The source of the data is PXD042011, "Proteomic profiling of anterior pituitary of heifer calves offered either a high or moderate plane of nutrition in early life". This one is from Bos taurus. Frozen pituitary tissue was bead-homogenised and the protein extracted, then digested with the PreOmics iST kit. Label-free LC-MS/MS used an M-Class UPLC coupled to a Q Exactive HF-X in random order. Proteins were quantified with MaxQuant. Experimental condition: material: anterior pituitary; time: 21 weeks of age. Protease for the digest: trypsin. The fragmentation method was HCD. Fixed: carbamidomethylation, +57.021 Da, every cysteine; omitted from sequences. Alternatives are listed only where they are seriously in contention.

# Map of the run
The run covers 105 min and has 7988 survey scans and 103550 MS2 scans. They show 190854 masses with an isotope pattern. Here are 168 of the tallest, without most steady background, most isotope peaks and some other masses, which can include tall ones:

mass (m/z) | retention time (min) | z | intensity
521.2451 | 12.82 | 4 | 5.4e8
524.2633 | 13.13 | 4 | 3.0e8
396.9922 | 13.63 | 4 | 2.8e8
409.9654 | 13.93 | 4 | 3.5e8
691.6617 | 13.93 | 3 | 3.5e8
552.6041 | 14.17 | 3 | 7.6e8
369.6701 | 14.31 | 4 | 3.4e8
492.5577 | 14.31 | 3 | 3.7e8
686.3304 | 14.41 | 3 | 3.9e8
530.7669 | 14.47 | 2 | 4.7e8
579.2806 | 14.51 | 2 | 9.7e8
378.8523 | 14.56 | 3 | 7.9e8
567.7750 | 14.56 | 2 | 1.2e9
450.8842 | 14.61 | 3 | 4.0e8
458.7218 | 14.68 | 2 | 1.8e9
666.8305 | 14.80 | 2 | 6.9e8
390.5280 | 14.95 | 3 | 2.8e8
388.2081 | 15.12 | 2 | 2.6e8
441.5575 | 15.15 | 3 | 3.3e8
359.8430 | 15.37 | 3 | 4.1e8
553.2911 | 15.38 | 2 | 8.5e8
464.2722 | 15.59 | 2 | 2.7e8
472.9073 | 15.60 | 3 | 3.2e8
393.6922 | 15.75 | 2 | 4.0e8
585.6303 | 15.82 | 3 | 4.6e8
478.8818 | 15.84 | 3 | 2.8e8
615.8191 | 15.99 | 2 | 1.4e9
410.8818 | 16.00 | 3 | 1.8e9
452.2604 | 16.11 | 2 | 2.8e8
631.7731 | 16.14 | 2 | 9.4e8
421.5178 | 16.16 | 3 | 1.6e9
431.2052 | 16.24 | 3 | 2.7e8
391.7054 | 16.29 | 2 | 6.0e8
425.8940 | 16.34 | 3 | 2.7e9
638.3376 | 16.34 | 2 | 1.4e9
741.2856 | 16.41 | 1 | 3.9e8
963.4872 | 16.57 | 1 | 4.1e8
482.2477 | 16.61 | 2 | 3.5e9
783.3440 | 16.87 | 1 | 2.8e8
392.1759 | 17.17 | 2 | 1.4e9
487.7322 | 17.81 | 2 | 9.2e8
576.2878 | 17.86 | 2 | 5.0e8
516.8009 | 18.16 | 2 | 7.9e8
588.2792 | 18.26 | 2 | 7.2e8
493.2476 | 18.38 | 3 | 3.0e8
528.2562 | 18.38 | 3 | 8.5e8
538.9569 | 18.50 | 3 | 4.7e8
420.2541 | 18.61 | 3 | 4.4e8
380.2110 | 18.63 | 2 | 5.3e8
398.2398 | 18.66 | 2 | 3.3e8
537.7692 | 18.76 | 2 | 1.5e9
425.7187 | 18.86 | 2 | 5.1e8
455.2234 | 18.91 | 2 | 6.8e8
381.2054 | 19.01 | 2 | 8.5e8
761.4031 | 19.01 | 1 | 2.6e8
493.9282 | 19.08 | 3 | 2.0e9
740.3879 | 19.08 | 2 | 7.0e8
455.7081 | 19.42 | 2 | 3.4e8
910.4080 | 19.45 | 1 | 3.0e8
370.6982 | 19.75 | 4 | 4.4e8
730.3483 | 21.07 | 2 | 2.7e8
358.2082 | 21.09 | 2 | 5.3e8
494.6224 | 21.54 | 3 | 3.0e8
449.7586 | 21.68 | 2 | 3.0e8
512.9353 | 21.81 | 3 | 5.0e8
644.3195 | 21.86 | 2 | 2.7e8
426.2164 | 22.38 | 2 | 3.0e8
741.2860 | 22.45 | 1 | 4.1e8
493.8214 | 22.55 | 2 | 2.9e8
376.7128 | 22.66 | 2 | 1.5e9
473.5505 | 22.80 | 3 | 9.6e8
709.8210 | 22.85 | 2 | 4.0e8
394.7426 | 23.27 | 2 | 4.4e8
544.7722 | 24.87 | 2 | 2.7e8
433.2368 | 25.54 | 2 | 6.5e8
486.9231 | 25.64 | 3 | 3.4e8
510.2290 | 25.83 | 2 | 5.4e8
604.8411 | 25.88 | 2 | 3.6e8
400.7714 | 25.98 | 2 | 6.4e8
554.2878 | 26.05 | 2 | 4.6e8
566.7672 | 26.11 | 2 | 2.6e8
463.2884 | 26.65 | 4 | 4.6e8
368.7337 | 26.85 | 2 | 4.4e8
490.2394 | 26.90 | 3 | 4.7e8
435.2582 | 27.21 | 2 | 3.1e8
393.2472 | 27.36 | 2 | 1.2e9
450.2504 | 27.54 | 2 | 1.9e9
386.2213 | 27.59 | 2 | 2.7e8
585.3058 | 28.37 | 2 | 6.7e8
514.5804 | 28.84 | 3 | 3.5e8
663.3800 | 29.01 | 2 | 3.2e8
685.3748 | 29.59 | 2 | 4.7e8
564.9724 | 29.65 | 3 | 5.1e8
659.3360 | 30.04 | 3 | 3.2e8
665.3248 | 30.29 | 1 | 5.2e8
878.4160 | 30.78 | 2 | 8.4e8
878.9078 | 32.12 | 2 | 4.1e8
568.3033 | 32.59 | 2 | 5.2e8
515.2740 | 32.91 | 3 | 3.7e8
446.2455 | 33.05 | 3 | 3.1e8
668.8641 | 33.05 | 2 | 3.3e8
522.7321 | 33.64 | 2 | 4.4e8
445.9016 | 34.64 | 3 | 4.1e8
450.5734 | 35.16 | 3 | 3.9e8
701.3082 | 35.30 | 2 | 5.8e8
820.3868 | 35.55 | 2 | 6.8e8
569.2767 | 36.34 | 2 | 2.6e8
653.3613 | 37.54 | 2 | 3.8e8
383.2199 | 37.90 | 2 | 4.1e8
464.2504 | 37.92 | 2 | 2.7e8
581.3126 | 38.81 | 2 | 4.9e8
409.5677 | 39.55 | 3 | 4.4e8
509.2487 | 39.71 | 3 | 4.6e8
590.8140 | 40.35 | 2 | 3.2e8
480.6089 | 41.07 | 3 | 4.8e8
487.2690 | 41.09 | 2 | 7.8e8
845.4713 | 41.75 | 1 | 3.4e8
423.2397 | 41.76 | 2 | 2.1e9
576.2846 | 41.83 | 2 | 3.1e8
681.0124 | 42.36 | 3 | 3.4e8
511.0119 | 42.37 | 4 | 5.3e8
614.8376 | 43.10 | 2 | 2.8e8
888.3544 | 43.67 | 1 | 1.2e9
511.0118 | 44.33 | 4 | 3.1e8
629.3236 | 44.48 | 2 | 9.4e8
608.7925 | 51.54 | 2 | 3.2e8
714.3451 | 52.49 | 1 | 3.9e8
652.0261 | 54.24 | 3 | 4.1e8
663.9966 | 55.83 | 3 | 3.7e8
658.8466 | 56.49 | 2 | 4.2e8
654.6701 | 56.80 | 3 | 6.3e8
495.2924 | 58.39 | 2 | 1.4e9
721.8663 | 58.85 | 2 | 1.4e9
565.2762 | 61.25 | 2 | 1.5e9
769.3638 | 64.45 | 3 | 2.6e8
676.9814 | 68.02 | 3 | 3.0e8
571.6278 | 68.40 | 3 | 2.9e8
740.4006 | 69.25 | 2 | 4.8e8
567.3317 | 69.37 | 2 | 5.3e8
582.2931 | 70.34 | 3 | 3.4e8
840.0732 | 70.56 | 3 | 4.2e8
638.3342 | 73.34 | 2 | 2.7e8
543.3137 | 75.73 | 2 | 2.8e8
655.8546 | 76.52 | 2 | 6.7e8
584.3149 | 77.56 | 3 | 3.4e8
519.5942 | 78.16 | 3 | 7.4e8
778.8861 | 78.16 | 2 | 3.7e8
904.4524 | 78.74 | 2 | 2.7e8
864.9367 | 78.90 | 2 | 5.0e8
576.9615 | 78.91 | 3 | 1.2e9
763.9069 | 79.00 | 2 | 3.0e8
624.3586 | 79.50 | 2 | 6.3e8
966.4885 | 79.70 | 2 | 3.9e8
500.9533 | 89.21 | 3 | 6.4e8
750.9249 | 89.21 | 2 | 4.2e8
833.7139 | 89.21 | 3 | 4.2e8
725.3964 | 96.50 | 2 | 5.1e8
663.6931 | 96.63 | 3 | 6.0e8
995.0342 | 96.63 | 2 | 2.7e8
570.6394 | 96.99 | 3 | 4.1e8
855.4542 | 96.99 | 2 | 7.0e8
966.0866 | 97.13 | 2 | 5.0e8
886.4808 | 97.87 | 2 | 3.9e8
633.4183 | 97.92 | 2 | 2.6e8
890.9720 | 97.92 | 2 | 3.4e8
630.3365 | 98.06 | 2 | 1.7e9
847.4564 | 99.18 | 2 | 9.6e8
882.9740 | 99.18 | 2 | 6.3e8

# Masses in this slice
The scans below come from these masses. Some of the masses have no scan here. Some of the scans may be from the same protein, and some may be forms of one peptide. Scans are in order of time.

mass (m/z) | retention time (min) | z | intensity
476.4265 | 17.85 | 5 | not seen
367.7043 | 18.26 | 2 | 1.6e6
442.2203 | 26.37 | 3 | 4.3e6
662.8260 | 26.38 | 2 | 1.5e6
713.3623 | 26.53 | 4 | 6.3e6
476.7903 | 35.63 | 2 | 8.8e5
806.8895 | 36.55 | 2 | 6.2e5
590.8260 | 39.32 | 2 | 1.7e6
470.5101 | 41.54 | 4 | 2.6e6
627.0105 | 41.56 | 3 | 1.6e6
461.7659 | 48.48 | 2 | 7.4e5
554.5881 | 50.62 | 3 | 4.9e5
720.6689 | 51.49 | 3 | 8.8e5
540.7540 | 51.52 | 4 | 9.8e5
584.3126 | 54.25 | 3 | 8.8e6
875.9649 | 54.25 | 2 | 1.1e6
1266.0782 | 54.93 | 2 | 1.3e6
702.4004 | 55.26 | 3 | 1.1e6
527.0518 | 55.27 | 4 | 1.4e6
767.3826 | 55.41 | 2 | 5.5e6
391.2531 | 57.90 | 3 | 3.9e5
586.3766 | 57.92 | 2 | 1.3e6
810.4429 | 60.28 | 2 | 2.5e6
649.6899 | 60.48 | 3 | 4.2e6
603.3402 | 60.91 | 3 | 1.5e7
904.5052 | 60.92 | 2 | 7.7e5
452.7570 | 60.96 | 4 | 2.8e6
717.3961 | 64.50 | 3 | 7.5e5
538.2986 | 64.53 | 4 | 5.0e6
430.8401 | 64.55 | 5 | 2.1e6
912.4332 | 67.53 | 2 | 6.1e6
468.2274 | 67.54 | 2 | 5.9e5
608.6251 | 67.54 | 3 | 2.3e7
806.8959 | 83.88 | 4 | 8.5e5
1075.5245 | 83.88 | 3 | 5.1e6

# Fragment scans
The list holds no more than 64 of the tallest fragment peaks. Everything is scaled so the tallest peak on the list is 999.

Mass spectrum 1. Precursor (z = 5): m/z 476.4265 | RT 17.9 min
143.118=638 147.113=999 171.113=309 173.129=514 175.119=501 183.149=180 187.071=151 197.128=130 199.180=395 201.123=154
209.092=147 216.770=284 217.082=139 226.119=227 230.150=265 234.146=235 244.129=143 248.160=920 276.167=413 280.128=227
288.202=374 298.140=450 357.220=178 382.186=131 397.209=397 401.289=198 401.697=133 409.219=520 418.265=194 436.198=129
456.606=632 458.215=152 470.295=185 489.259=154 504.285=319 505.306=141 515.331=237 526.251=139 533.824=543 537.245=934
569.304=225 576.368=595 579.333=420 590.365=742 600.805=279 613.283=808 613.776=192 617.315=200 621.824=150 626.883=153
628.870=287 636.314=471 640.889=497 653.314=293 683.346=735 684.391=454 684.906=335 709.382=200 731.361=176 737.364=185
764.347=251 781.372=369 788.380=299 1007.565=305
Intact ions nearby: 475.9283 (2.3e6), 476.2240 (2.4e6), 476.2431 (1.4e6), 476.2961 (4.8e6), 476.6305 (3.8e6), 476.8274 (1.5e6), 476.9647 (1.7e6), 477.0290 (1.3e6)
Best hit: GVSLANWMCLTYGESRYNTR
Match confidence: 35%
Peak assignments: y1 (175.119), b3-H2O (226.119), b3 (244.129), y2 (276.167), b4 (357.220), y5 (709.382)
Probable second peptide in the scan: SIRPDNMSEYSK/3 at m/z 476.23, with y1 (147.113), b2 (201.123), y2 (234.146), y3 (397.209), y4 (526.251), b5 (569.304), y5 (613.283), b6 (683.346)

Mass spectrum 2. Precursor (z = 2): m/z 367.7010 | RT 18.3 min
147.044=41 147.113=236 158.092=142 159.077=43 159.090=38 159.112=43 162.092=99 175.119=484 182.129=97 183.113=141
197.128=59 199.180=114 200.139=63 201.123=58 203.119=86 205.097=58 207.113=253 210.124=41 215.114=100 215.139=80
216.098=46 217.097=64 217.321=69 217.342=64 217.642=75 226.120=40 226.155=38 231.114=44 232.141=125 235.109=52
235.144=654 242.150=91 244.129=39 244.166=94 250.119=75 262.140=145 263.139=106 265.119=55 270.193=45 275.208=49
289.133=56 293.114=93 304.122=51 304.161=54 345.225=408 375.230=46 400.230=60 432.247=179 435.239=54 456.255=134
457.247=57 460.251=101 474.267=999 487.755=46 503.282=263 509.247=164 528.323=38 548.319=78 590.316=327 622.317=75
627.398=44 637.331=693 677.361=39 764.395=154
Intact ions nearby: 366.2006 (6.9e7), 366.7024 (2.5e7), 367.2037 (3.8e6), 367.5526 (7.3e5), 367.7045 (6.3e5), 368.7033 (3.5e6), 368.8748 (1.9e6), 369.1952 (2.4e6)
Best hit: GFGQIGR
Match confidence: 60%
Peak assignments: y1-NH3 (158.092), y1 (175.119), b2 (205.097), y2-NH3 (215.114), y2 (232.141), y3 (345.225), y4-NH3 (456.255)

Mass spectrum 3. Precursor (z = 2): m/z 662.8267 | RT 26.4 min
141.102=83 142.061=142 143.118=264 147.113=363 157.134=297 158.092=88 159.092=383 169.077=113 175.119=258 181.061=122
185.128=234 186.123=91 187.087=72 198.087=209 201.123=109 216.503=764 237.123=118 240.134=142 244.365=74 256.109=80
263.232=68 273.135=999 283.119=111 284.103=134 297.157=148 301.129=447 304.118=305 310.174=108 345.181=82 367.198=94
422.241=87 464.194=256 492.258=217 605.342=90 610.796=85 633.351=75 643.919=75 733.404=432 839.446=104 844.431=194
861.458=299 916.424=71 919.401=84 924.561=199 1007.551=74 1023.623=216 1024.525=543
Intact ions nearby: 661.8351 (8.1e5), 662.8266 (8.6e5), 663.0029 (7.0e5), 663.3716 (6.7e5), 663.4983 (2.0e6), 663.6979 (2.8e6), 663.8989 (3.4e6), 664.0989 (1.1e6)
Best hit: NWYQGAICGKK
Match confidence: 99%
Peak assignments: y1 (147.113), int(AI-CO) (157.134), immonium W (159.092), int(AI) (185.128), int(GK) (186.123), a2 (273.135), b2-H2O (283.119), b2-NH3 (284.103), b2 (301.129), b3 (464.194), y4 (492.258), y5 (605.342), y7 (733.404), y8-NH3 (844.431), y8 (861.458), y9 (1024.525)

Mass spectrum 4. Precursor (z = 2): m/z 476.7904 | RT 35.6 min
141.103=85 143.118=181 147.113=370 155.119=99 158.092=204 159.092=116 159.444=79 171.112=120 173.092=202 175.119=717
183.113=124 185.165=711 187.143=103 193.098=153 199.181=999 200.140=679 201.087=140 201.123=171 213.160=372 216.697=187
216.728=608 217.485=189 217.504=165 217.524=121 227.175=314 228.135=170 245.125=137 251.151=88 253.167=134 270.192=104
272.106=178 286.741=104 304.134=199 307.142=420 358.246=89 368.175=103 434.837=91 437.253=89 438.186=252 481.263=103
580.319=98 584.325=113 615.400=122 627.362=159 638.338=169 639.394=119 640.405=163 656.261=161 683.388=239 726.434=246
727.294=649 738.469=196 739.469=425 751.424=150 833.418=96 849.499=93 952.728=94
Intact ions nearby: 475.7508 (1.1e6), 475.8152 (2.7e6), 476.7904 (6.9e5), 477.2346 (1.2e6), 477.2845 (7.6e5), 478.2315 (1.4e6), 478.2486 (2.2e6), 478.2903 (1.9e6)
Best hit: LRVFVYR
Match confidence: 90%
Peak assignments: y1-NH3 (158.092), y1 (175.119), b2-NH3 (253.167), b2 (270.192), y3 (437.253), y4 (584.325), b5 (615.400), y5 (683.388)

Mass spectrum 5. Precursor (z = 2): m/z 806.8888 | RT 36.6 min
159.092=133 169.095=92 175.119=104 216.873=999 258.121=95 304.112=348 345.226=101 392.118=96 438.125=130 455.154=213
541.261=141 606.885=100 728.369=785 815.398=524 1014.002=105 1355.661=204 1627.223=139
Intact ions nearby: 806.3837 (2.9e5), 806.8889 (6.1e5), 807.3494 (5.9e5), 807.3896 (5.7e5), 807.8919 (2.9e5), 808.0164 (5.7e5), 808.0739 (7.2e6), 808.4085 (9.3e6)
Best hit: WAPSENLSPGPGSTGR
Match confidence: 90%
Peak assignments: immonium W (159.092), y1 (175.119), b2 (258.121), int(PSENL) (541.261), y8 (728.369), y9 (815.398), y14 (1355.661)

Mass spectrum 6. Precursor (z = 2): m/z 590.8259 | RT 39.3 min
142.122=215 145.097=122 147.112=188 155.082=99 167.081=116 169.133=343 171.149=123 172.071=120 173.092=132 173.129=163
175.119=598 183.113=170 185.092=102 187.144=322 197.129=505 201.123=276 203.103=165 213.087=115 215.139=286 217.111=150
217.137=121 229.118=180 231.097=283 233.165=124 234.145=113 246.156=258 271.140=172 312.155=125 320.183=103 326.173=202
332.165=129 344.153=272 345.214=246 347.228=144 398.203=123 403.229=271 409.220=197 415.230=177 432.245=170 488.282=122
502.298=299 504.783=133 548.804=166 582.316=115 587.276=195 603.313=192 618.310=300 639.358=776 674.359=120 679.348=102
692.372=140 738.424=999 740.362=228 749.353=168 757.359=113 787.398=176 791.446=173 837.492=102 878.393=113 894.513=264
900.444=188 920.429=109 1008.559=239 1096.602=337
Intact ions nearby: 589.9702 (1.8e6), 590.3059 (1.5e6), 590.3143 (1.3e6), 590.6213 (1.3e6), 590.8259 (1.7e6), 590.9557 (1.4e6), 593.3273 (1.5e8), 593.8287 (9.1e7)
Best hit: ATNGVVHVIDR
Match confidence: 99%
Peak assignments: a2 (145.097), b2-H2O (155.082), b2 (173.092), y1 (175.119), int(NGV) (271.140), y5++ (320.183), b4 (344.153), y3 (403.229), y4 (502.298), y9++ (504.783), parent-NH3++ (582.316), y5 (639.358), b7 (679.348), y6 (738.424), y7 (837.492), y8 (894.513), y9 (1008.559)

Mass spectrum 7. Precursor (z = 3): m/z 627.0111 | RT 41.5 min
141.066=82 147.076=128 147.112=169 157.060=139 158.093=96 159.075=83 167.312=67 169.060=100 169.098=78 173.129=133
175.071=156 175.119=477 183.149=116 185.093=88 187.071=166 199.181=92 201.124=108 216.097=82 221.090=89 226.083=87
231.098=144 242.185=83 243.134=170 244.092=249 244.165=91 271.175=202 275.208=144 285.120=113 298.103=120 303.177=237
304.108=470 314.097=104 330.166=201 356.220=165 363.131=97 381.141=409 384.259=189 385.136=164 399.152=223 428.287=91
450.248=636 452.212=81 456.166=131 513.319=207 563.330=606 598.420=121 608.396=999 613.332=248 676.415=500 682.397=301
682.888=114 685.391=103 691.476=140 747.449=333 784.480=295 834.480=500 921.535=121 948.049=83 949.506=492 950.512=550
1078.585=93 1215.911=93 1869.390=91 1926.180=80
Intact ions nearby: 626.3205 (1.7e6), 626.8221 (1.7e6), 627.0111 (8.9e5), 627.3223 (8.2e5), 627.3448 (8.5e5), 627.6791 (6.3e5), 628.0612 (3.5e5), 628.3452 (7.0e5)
Best hit: EGETVTEVIHGEPIIKK
Match confidence: 90%
Peak assignments: y1 (147.112), a2 (159.075), b2-H2O (169.060), b2 (187.071), y2 (275.208), b3-H2O (298.103), b4-H2O (399.152), y5 (598.420), y12++ (682.397), y7 (784.480), y8 (921.535)
Probable second peptide in the scan: SSQDSALLFQR/2 at m/z 626.32, with b2 (175.071), y1 (175.119), y2 (303.177), y4 (563.330), y5 (676.415), y6 (747.449), y7 (834.480), y8 (949.506)

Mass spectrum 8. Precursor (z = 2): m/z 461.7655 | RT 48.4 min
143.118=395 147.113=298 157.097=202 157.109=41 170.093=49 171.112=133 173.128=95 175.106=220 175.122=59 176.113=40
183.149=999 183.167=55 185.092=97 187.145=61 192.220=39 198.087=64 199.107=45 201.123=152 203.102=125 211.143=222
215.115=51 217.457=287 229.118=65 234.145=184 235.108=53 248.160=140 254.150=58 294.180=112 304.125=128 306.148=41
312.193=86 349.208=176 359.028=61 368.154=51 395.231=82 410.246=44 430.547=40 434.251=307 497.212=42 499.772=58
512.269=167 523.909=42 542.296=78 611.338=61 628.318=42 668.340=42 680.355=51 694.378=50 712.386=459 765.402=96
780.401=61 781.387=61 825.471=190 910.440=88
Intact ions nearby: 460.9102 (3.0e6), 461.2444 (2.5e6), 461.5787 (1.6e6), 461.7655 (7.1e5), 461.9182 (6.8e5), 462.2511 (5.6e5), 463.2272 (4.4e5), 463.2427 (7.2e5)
Best hit: PITVYTTK
Match confidence: 99%
Peak assignments: y1 (147.113), int(TV-CO) (173.128), int(TT-CO) (175.106), a2 (183.149), int(TT-H2O) (185.092), int(TV) (201.123), int(TT) (203.102), b2 (211.143), y2 (248.160), b3-H2O (294.180), b3 (312.193), y3 (349.208), y4 (512.269), y5 (611.338), y6-H2O (694.378), y6 (712.386), y7 (825.471)

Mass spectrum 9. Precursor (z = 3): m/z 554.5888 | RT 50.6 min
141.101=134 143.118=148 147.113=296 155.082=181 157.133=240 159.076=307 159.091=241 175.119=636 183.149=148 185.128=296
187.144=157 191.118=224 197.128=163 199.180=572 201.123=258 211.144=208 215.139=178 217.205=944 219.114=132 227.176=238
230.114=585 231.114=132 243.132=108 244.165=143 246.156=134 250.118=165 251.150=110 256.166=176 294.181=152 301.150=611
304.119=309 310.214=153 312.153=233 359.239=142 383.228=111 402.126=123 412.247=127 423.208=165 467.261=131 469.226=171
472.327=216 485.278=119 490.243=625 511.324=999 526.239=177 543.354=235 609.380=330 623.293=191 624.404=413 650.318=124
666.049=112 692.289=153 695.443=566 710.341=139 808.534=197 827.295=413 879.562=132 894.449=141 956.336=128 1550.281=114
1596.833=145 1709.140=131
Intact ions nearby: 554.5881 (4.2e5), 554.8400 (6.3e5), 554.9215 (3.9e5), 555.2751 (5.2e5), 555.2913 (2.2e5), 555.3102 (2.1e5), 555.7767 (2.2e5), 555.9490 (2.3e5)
Best hit: TIVLYECCPGYMR
Match confidence: 75%
Peak assignments: y1 (175.119), a2 (187.144), b2-H2O (197.128), b2 (215.139), y5++ (312.153), y3 (469.226), y4 (526.239), y5 (623.293)

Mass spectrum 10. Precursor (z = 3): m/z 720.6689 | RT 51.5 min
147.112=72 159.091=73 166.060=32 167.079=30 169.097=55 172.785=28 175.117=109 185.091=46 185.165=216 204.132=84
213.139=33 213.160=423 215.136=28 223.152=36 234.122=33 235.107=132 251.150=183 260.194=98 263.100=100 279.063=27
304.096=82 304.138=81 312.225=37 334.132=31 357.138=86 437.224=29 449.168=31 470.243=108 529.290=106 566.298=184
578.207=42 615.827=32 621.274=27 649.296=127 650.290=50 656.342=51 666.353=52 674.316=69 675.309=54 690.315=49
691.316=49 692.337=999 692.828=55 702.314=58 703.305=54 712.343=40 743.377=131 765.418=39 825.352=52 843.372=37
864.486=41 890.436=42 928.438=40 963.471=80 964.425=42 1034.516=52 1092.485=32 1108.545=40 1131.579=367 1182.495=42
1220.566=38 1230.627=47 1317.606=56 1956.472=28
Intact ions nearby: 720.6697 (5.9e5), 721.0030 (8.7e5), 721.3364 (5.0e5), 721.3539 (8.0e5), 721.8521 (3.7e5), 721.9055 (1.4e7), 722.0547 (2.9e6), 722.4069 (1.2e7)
Best hit: LHWSTSMPSGDAFSSVGTHR
Match confidence: 99%
Peak assignments: immonium W (159.091), y1 (175.117), a2 (223.152), b2 (251.150), b3 (437.224), y4 (470.243), y13-H2O++ (650.290), y6 (656.342), b6 (712.343), y7 (743.377), b7-H2O (825.352), b7 (843.372), y8 (890.436), y12 (1220.566), y13 (1317.606)

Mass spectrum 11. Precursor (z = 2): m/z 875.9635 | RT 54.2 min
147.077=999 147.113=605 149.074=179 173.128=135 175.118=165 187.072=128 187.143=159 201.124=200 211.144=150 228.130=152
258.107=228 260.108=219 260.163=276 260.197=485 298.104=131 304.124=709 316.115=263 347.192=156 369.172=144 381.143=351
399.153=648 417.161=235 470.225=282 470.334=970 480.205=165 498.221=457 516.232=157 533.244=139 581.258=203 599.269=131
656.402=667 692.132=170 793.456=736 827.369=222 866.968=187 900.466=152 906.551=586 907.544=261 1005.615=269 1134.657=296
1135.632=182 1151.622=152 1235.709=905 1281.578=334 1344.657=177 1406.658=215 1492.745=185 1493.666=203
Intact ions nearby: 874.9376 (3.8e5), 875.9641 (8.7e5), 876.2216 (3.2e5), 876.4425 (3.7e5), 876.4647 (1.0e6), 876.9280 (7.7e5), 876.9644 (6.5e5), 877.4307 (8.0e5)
Best hit: EGETVTEVIHGEPIIK
Match confidence: 99%
Peak assignments: y1 (147.113), int(TV-CO) (173.128), b2 (187.072), int(TV) (201.124), int(PI) (211.144), y2 (260.197), b3-H2O (298.104), b3 (316.115), b4-H2O (399.153), b4 (417.161), y4 (470.334), b5-H2O (498.221), b5 (516.232), b6-H2O (599.269), y6 (656.402), y7 (793.456), b8-H2O (827.369), parent-H2O++ (866.968), y8 (906.551), y9 (1005.615), y10 (1134.657), y11 (1235.709)

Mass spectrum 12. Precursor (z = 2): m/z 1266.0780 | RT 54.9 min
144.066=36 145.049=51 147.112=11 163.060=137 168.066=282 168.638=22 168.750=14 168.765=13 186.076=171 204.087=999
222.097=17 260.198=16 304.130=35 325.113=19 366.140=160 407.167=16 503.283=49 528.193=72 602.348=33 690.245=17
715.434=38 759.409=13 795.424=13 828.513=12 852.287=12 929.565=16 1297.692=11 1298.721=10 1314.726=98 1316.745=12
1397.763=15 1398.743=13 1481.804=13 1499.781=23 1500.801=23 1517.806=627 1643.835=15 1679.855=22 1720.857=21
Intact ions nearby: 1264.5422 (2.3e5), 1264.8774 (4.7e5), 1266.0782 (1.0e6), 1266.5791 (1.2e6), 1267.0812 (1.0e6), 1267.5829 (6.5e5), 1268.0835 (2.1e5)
Best hit: GVN[+1216.4229]DTLLVNELK
Match confidence: 90%
Peak assignments: oxonium HexNAc fragment (144.066), y1 (147.112), oxonium HexNAc-2H2O (168.066), oxonium HexNAc-H2O (186.076), oxonium HexNAc (204.087), y2 (260.198), oxonium HexHexNAc (366.140), y4 (503.283), oxonium Hex2HexNAc (528.193), y5 (602.348), y6 (715.434), Y1++ (759.409), b8-NH3 (795.424), y7 (828.513), y8 (929.565), Y0 (1314.726), Y1 (1517.806), Y2 (1720.857)

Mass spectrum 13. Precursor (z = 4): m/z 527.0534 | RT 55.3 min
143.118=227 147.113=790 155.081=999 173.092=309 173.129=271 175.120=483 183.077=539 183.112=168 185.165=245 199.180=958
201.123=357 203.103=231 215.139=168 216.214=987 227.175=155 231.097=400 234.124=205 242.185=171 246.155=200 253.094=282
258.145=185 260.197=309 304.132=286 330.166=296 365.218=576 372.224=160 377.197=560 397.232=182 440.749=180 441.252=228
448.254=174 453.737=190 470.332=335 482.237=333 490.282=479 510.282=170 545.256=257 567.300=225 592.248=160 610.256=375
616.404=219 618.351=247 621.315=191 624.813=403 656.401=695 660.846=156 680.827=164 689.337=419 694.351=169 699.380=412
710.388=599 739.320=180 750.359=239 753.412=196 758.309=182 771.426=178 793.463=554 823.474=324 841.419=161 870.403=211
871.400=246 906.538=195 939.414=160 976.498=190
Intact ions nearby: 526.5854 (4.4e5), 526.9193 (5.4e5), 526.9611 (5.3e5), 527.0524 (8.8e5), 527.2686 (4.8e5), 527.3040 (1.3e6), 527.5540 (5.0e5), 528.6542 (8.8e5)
Against scan 11, this peptide measures about 354.27 Da heavier. The peaks in common include scan 11's y1, y2, y4, y6, y7 and y8. Shifted by that mass: that scan's b4 to 771.426 (b7 here).
Best hit: LIKEGETVTEVIHGEPIIK
Match confidence: 99%
Peak assignments: y1 (147.113), a2 (199.180), b2 (227.175), y2-H2O (242.185), y2 (260.197), int(ETV) (330.166), y7++ (397.232), y4 (470.332), y11++ (618.351), y6 (656.401), b7-H2O (753.412), b7 (771.426), y7 (793.463), y8 (906.538)

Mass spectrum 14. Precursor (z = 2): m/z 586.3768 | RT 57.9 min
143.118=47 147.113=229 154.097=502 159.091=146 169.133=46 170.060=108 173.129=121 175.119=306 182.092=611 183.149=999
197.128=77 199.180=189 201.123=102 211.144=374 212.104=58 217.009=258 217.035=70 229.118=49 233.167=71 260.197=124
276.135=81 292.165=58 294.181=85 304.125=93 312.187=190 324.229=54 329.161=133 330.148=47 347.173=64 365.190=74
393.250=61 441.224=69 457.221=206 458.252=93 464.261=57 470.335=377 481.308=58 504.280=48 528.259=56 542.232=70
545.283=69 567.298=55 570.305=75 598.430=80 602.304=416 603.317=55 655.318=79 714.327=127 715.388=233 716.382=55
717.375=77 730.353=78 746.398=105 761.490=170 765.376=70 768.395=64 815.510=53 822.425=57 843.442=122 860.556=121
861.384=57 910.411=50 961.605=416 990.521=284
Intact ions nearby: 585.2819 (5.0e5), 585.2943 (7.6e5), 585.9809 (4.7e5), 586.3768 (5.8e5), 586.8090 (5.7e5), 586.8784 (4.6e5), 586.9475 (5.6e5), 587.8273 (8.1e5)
Best hit: PITVYKPIIK
Match confidence: 99%
Peak assignments: y1 (147.113), a2 (183.149), b2 (211.144), y2 (260.197), b3-H2O (294.181), b3 (312.187), int(PII) (324.229), b4-H2O (393.250), y4 (470.335), y8++ (481.308), y5 (598.430), y6 (761.490), y7 (860.556), y8 (961.605)

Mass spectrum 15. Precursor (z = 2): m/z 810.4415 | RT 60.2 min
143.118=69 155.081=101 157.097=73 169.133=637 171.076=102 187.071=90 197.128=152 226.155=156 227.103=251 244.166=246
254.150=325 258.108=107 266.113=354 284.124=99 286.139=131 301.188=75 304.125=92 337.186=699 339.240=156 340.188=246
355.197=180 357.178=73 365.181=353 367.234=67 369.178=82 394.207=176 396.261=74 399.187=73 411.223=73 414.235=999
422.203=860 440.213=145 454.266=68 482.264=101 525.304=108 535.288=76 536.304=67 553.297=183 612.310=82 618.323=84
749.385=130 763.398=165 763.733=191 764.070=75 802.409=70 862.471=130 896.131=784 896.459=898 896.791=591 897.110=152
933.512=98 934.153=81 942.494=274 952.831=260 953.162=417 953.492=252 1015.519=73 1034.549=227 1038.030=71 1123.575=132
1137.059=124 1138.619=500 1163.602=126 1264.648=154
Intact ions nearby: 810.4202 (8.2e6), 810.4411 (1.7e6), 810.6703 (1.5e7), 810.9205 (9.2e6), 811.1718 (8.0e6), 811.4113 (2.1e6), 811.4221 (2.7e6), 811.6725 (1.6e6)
Best hit: AAPELPVPTSGPLAGSR
Match confidence: 45%
Peak assignments: b4 (369.178), a5 (454.266), b5 (482.264), y10 (942.494), y12 (1138.619)

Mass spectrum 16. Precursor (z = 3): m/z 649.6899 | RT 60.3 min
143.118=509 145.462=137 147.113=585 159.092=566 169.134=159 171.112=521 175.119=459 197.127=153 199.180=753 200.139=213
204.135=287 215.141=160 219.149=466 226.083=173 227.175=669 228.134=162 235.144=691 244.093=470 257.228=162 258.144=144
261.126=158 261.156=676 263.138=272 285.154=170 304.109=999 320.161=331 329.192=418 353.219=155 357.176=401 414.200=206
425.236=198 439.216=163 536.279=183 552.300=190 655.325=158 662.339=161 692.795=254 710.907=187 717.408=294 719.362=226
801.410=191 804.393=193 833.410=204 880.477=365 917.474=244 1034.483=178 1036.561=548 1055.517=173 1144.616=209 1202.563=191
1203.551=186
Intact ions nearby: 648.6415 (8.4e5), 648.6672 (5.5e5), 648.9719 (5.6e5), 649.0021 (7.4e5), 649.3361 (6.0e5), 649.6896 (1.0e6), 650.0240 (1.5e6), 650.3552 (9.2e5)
Best hit: IGLNELYNGQKLETIGGK
Match confidence: 90%
Peak assignments: a2 (143.118), y1 (147.113), b2 (171.112), y2 (204.135), int(IGG) (228.134), y3 (261.156), int(GLN) (285.154), int(LNE) (357.176), int(GLNE) (414.200), y7 (717.408), b8 (917.474)

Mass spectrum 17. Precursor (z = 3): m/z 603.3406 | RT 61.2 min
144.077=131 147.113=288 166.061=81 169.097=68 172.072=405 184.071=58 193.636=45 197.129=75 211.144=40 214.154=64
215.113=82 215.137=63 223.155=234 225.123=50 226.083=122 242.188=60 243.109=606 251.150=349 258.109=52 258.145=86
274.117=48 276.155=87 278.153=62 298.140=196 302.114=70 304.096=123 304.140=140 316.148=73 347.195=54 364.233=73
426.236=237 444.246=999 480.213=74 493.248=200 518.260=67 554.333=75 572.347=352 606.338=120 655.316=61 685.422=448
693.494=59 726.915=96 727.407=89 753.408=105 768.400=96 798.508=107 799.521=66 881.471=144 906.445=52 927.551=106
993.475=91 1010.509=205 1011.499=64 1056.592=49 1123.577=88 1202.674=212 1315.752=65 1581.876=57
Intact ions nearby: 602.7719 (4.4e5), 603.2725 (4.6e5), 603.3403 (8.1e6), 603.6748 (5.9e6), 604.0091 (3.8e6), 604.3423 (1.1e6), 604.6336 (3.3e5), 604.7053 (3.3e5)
Best hit: NGAIHIFQEIIKPAEK
Match confidence: 99%
Peak assignments: a2 (144.077), y1 (147.113), int(PA) (169.097), b2 (172.072), a3 (215.113), int(IH-CO) (223.155), b3-NH3 (226.083), int(IK) (242.188), b3 (243.109), int(IH) (251.150), int(QE) (258.109), y2-H2O (258.145), y2 (276.155), int(PAE) (298.140), y3 (347.195), int(IHI) (364.233), y4-H2O (426.236), y4 (444.246), b5 (493.248), int(IFQE) (518.260), y5-H2O (554.333), y5 (572.347), b6 (606.338), y6 (685.422), y12++ (726.915), b7 (753.408), y7 (798.508), b8 (881.471), y8 (927.551), b9-NH3 (993.475), b9 (1010.509), b10 (1123.577), y10 (1202.674), y11 (1315.752)

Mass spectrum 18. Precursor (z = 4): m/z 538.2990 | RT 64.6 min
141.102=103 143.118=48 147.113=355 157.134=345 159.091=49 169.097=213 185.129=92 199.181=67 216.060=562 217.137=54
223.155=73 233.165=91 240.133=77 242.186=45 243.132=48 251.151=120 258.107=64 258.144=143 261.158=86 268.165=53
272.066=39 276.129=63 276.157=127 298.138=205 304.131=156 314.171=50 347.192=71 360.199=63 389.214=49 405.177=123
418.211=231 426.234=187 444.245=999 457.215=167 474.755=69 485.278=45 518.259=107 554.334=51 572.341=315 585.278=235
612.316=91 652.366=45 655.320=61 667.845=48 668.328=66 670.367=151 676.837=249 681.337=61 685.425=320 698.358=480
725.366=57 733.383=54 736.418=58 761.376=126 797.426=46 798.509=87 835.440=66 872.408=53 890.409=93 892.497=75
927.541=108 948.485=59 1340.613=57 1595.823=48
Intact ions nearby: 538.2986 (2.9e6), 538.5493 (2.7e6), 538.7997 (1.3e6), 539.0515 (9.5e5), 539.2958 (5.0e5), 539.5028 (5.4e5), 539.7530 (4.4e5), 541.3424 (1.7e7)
Relative to scan 17, this peptide measures about 342.17 Da heavier. Recurring here: that scan's y1, y2, y3, y4, y5, y6, y7 and y8. Shifted by that mass: scan 17's b3 to 585.278 (b6 here).
Best hit: QGRN[+0.9840]GAIHIFQEIIKPAEK
Match confidence: 98%
Peak assignments: int(PA-CO) (141.102), y1 (147.113), int(AI-CO) (157.134), int(PA) (169.097), int(AI) (185.129), int(IH-CO) (223.155), int(IF-CO) (233.165), int(IK) (242.186), int(EI) (243.132), int(IH) (251.151), int(QE) (258.107), y2-H2O (258.144), int(IF) (261.158), y2 (276.157), int(PAE) (298.138), y3 (347.192), int(FQE) (405.177), b8++ (418.211), y4-H2O (426.234), y4 (444.245), b4 (457.215), b9++ (474.755), int(IFQE) (518.259), y5-H2O (554.334), y5 (572.341), b6 (585.278), b11++ (612.316), b12-NH3++ (668.328), a7 (670.367), b12++ (676.837), b7-NH3 (681.337), y6 (685.425), b7 (698.358), b13++ (733.383), y7 (798.509), y8 (927.541)

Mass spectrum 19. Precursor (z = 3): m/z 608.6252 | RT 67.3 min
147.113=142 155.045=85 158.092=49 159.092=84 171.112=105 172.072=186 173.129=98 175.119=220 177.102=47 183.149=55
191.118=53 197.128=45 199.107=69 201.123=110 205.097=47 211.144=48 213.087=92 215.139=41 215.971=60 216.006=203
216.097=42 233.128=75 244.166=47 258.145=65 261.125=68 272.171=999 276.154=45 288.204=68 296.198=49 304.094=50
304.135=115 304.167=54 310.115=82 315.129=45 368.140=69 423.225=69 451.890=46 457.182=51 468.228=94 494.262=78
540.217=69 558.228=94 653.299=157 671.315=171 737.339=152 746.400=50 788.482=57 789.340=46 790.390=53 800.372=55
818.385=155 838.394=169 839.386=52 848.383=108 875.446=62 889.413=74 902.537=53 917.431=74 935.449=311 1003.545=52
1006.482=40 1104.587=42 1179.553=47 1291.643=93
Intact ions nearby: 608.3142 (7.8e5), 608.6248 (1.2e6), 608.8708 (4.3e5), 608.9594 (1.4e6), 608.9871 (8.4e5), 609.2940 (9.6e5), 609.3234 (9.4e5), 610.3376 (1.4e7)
Best hit: DGHFTLFAPTNEAFEK
Match confidence: 99%
Peak assignments: y1 (147.113), b2-H2O (155.045), y2-H2O (258.145), y2 (276.154), b3 (310.115), int(NEA) (315.129), y3 (423.225), b4 (457.182), y8++ (468.228), y4 (494.262), b5-H2O (540.217), b5 (558.228), b6-H2O (653.299), b6 (671.315), y6 (737.339), a7 (790.390), b7-H2O (800.372), b7 (818.385), y7 (838.394), b15++ (839.386), b8 (889.413), y8-H2O (917.431), y8 (935.449), y9 (1006.482)
Probable second peptide in the scan: GNVGFVFTKEDLTEIR/3 at m/z 608.99, with b2 (172.072), y1 (175.119), y2 (288.204), y6 (746.400), y7 (875.446), y8 (1003.545), y9 (1104.587)

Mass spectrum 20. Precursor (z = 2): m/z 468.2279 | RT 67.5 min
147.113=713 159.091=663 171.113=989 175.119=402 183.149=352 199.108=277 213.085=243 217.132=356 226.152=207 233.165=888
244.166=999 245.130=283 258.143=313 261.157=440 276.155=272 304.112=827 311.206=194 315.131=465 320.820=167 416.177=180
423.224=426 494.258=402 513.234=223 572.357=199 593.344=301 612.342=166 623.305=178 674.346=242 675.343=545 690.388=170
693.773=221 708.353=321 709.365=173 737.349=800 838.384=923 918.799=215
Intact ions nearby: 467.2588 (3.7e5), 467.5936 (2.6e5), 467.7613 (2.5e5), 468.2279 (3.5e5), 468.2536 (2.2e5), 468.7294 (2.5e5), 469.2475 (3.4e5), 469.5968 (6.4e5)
Relative to scan 19, the neutral mass is about 888.41 Da lighter. The two peak together, so the shorter may have broken off the longer in the ion source. Shared peaks include that scan's y1, y2, y3, y4, y6 and y7.
Best hit: PTNEAFEK
Match confidence: 99%
Peak assignments: y1 (147.113), a2 (171.113), b2 (199.108), y2-H2O (258.143), y2 (276.155), int(NEA) (315.131), int(TNEA) (416.177), y3 (423.224), y4 (494.258), b5 (513.234), y5 (623.305), y6 (737.349), y7 (838.384)

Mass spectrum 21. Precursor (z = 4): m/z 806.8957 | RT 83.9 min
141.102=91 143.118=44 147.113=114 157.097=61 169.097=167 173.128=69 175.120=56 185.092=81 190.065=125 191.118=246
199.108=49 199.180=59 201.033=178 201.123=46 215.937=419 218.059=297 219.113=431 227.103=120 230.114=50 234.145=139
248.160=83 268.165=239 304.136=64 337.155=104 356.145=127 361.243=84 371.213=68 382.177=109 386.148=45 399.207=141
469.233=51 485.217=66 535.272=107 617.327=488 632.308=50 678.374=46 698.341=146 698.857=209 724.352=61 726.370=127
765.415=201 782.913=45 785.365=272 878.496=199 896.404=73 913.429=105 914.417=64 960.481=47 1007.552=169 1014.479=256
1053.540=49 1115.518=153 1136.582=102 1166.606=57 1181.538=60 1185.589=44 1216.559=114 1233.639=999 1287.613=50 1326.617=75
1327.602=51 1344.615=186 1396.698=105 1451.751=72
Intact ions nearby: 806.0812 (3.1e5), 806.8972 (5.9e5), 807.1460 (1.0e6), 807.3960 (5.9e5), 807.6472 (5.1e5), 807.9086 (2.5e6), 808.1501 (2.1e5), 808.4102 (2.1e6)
Best hit: GCPAVMPIDHVYGTLGIVGATTTQSYSDVSK
Match confidence: 90%
Peak assignments: y1 (147.113), a2 (190.065), b2 (218.059), int(GAT) (230.114), y2 (234.145), int(PAV) (268.165), b4 (386.148), int(PAVM) (399.207), b5 (485.217), y5 (535.272), y6 (698.341), y7 (785.365), y8-NH3 (896.404), y8 (913.429), b19-H2O++ (960.481), y9 (1014.479), y10 (1115.518), y11 (1216.559), y12 (1287.613), y13-H2O (1326.617), y13-NH3 (1327.602), y13 (1344.615)

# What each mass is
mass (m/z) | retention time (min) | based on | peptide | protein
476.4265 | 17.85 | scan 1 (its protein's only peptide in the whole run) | GVSLANWMCLTYGESRYNTR (only a guess) | Lysozyme C, intestinal isozyme (Q6B410), if the peptide is right (rests on one peptide)
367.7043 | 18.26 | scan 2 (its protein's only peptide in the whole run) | GFGQIGR (uncertain) | IMMP2L, if the peptide is right (rests on one peptide)
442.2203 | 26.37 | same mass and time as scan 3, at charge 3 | NWYQGAICGKK | POSTN
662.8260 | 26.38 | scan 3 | NWYQGAICGKK | POSTN
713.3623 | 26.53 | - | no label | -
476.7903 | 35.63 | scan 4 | LRVFVYR | POSTN
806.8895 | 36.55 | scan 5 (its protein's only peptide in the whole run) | WAPSENLSPGPGSTGR | WDR73 (rests on one peptide)
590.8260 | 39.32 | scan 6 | ATNGVVHVIDR | POSTN
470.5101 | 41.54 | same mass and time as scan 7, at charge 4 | EGETVTEVIHGEPIIKK | POSTN
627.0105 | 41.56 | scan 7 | EGETVTEVIHGEPIIKK | POSTN
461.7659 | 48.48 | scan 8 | PITVYTTK | POSTN
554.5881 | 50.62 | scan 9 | TIVLYECCPGYMR (uncertain) | a variant or close relative of POSTN, if the peptide is right
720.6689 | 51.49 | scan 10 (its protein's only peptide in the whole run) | LHWSTSMPSGDAFSSVGTHR | CERT1 (rests on one peptide)
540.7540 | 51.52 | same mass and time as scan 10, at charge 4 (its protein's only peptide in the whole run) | LHWSTSMPSGDAFSSVGTHR | CERT1 (rests on one peptide)
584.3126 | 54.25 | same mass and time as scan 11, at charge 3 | EGETVTEVIHGEPIIK | POSTN
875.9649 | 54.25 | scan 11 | EGETVTEVIHGEPIIK | POSTN
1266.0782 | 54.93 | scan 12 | GVN[+1216.4229]DTLLVNELK | POSTN
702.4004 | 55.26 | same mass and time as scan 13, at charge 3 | LIKEGETVTEVIHGEPIIK | POSTN
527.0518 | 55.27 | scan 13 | LIKEGETVTEVIHGEPIIK | POSTN
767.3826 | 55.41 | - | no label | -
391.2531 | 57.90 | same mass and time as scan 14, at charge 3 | PITVYKPIIK | a variant or close relative of POSTN
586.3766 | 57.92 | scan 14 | PITVYKPIIK | a variant or close relative of POSTN
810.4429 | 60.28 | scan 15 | AAPELPVPTSGPLAGSR (only a guess) | ATP6V1B2, if the peptide is right
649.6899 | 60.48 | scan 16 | IGLNELYNGQKLETIGGK | POSTN
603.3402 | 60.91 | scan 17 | NGAIHIFQEIIKPAEK | POSTN
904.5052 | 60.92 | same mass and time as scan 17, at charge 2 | NGAIHIFQEIIKPAEK | POSTN
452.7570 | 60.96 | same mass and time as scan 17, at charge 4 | NGAIHIFQEIIKPAEK | POSTN
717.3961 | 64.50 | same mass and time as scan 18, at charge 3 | QGRN[+0.9840]GAIHIFQEIIKPAEK | POSTN
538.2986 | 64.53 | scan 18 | QGRN[+0.9840]GAIHIFQEIIKPAEK | POSTN
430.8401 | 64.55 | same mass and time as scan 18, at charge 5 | QGRN[+0.9840]GAIHIFQEIIKPAEK | POSTN
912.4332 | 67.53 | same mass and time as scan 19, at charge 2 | DGHFTLFAPTNEAFEK | POSTN
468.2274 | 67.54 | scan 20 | PTNEAFEK | POSTN
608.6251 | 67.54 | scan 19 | DGHFTLFAPTNEAFEK | POSTN
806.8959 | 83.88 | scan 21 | GCPAVMPIDHVYGTLGIVGATTTQSYSDVSK | POSTN
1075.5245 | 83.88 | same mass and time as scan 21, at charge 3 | GCPAVMPIDHVYGTLGIVGATTTQSYSDVSK | POSTN

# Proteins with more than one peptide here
- Scans 3, 4, 6, 7, 8, 11, 12, 13, 14, 16, 17, 18, 19, 20 and 21: 15 peptides of Periostin (POSTN, D1Z308) or of its close relatives. Scan 9 may belong here too.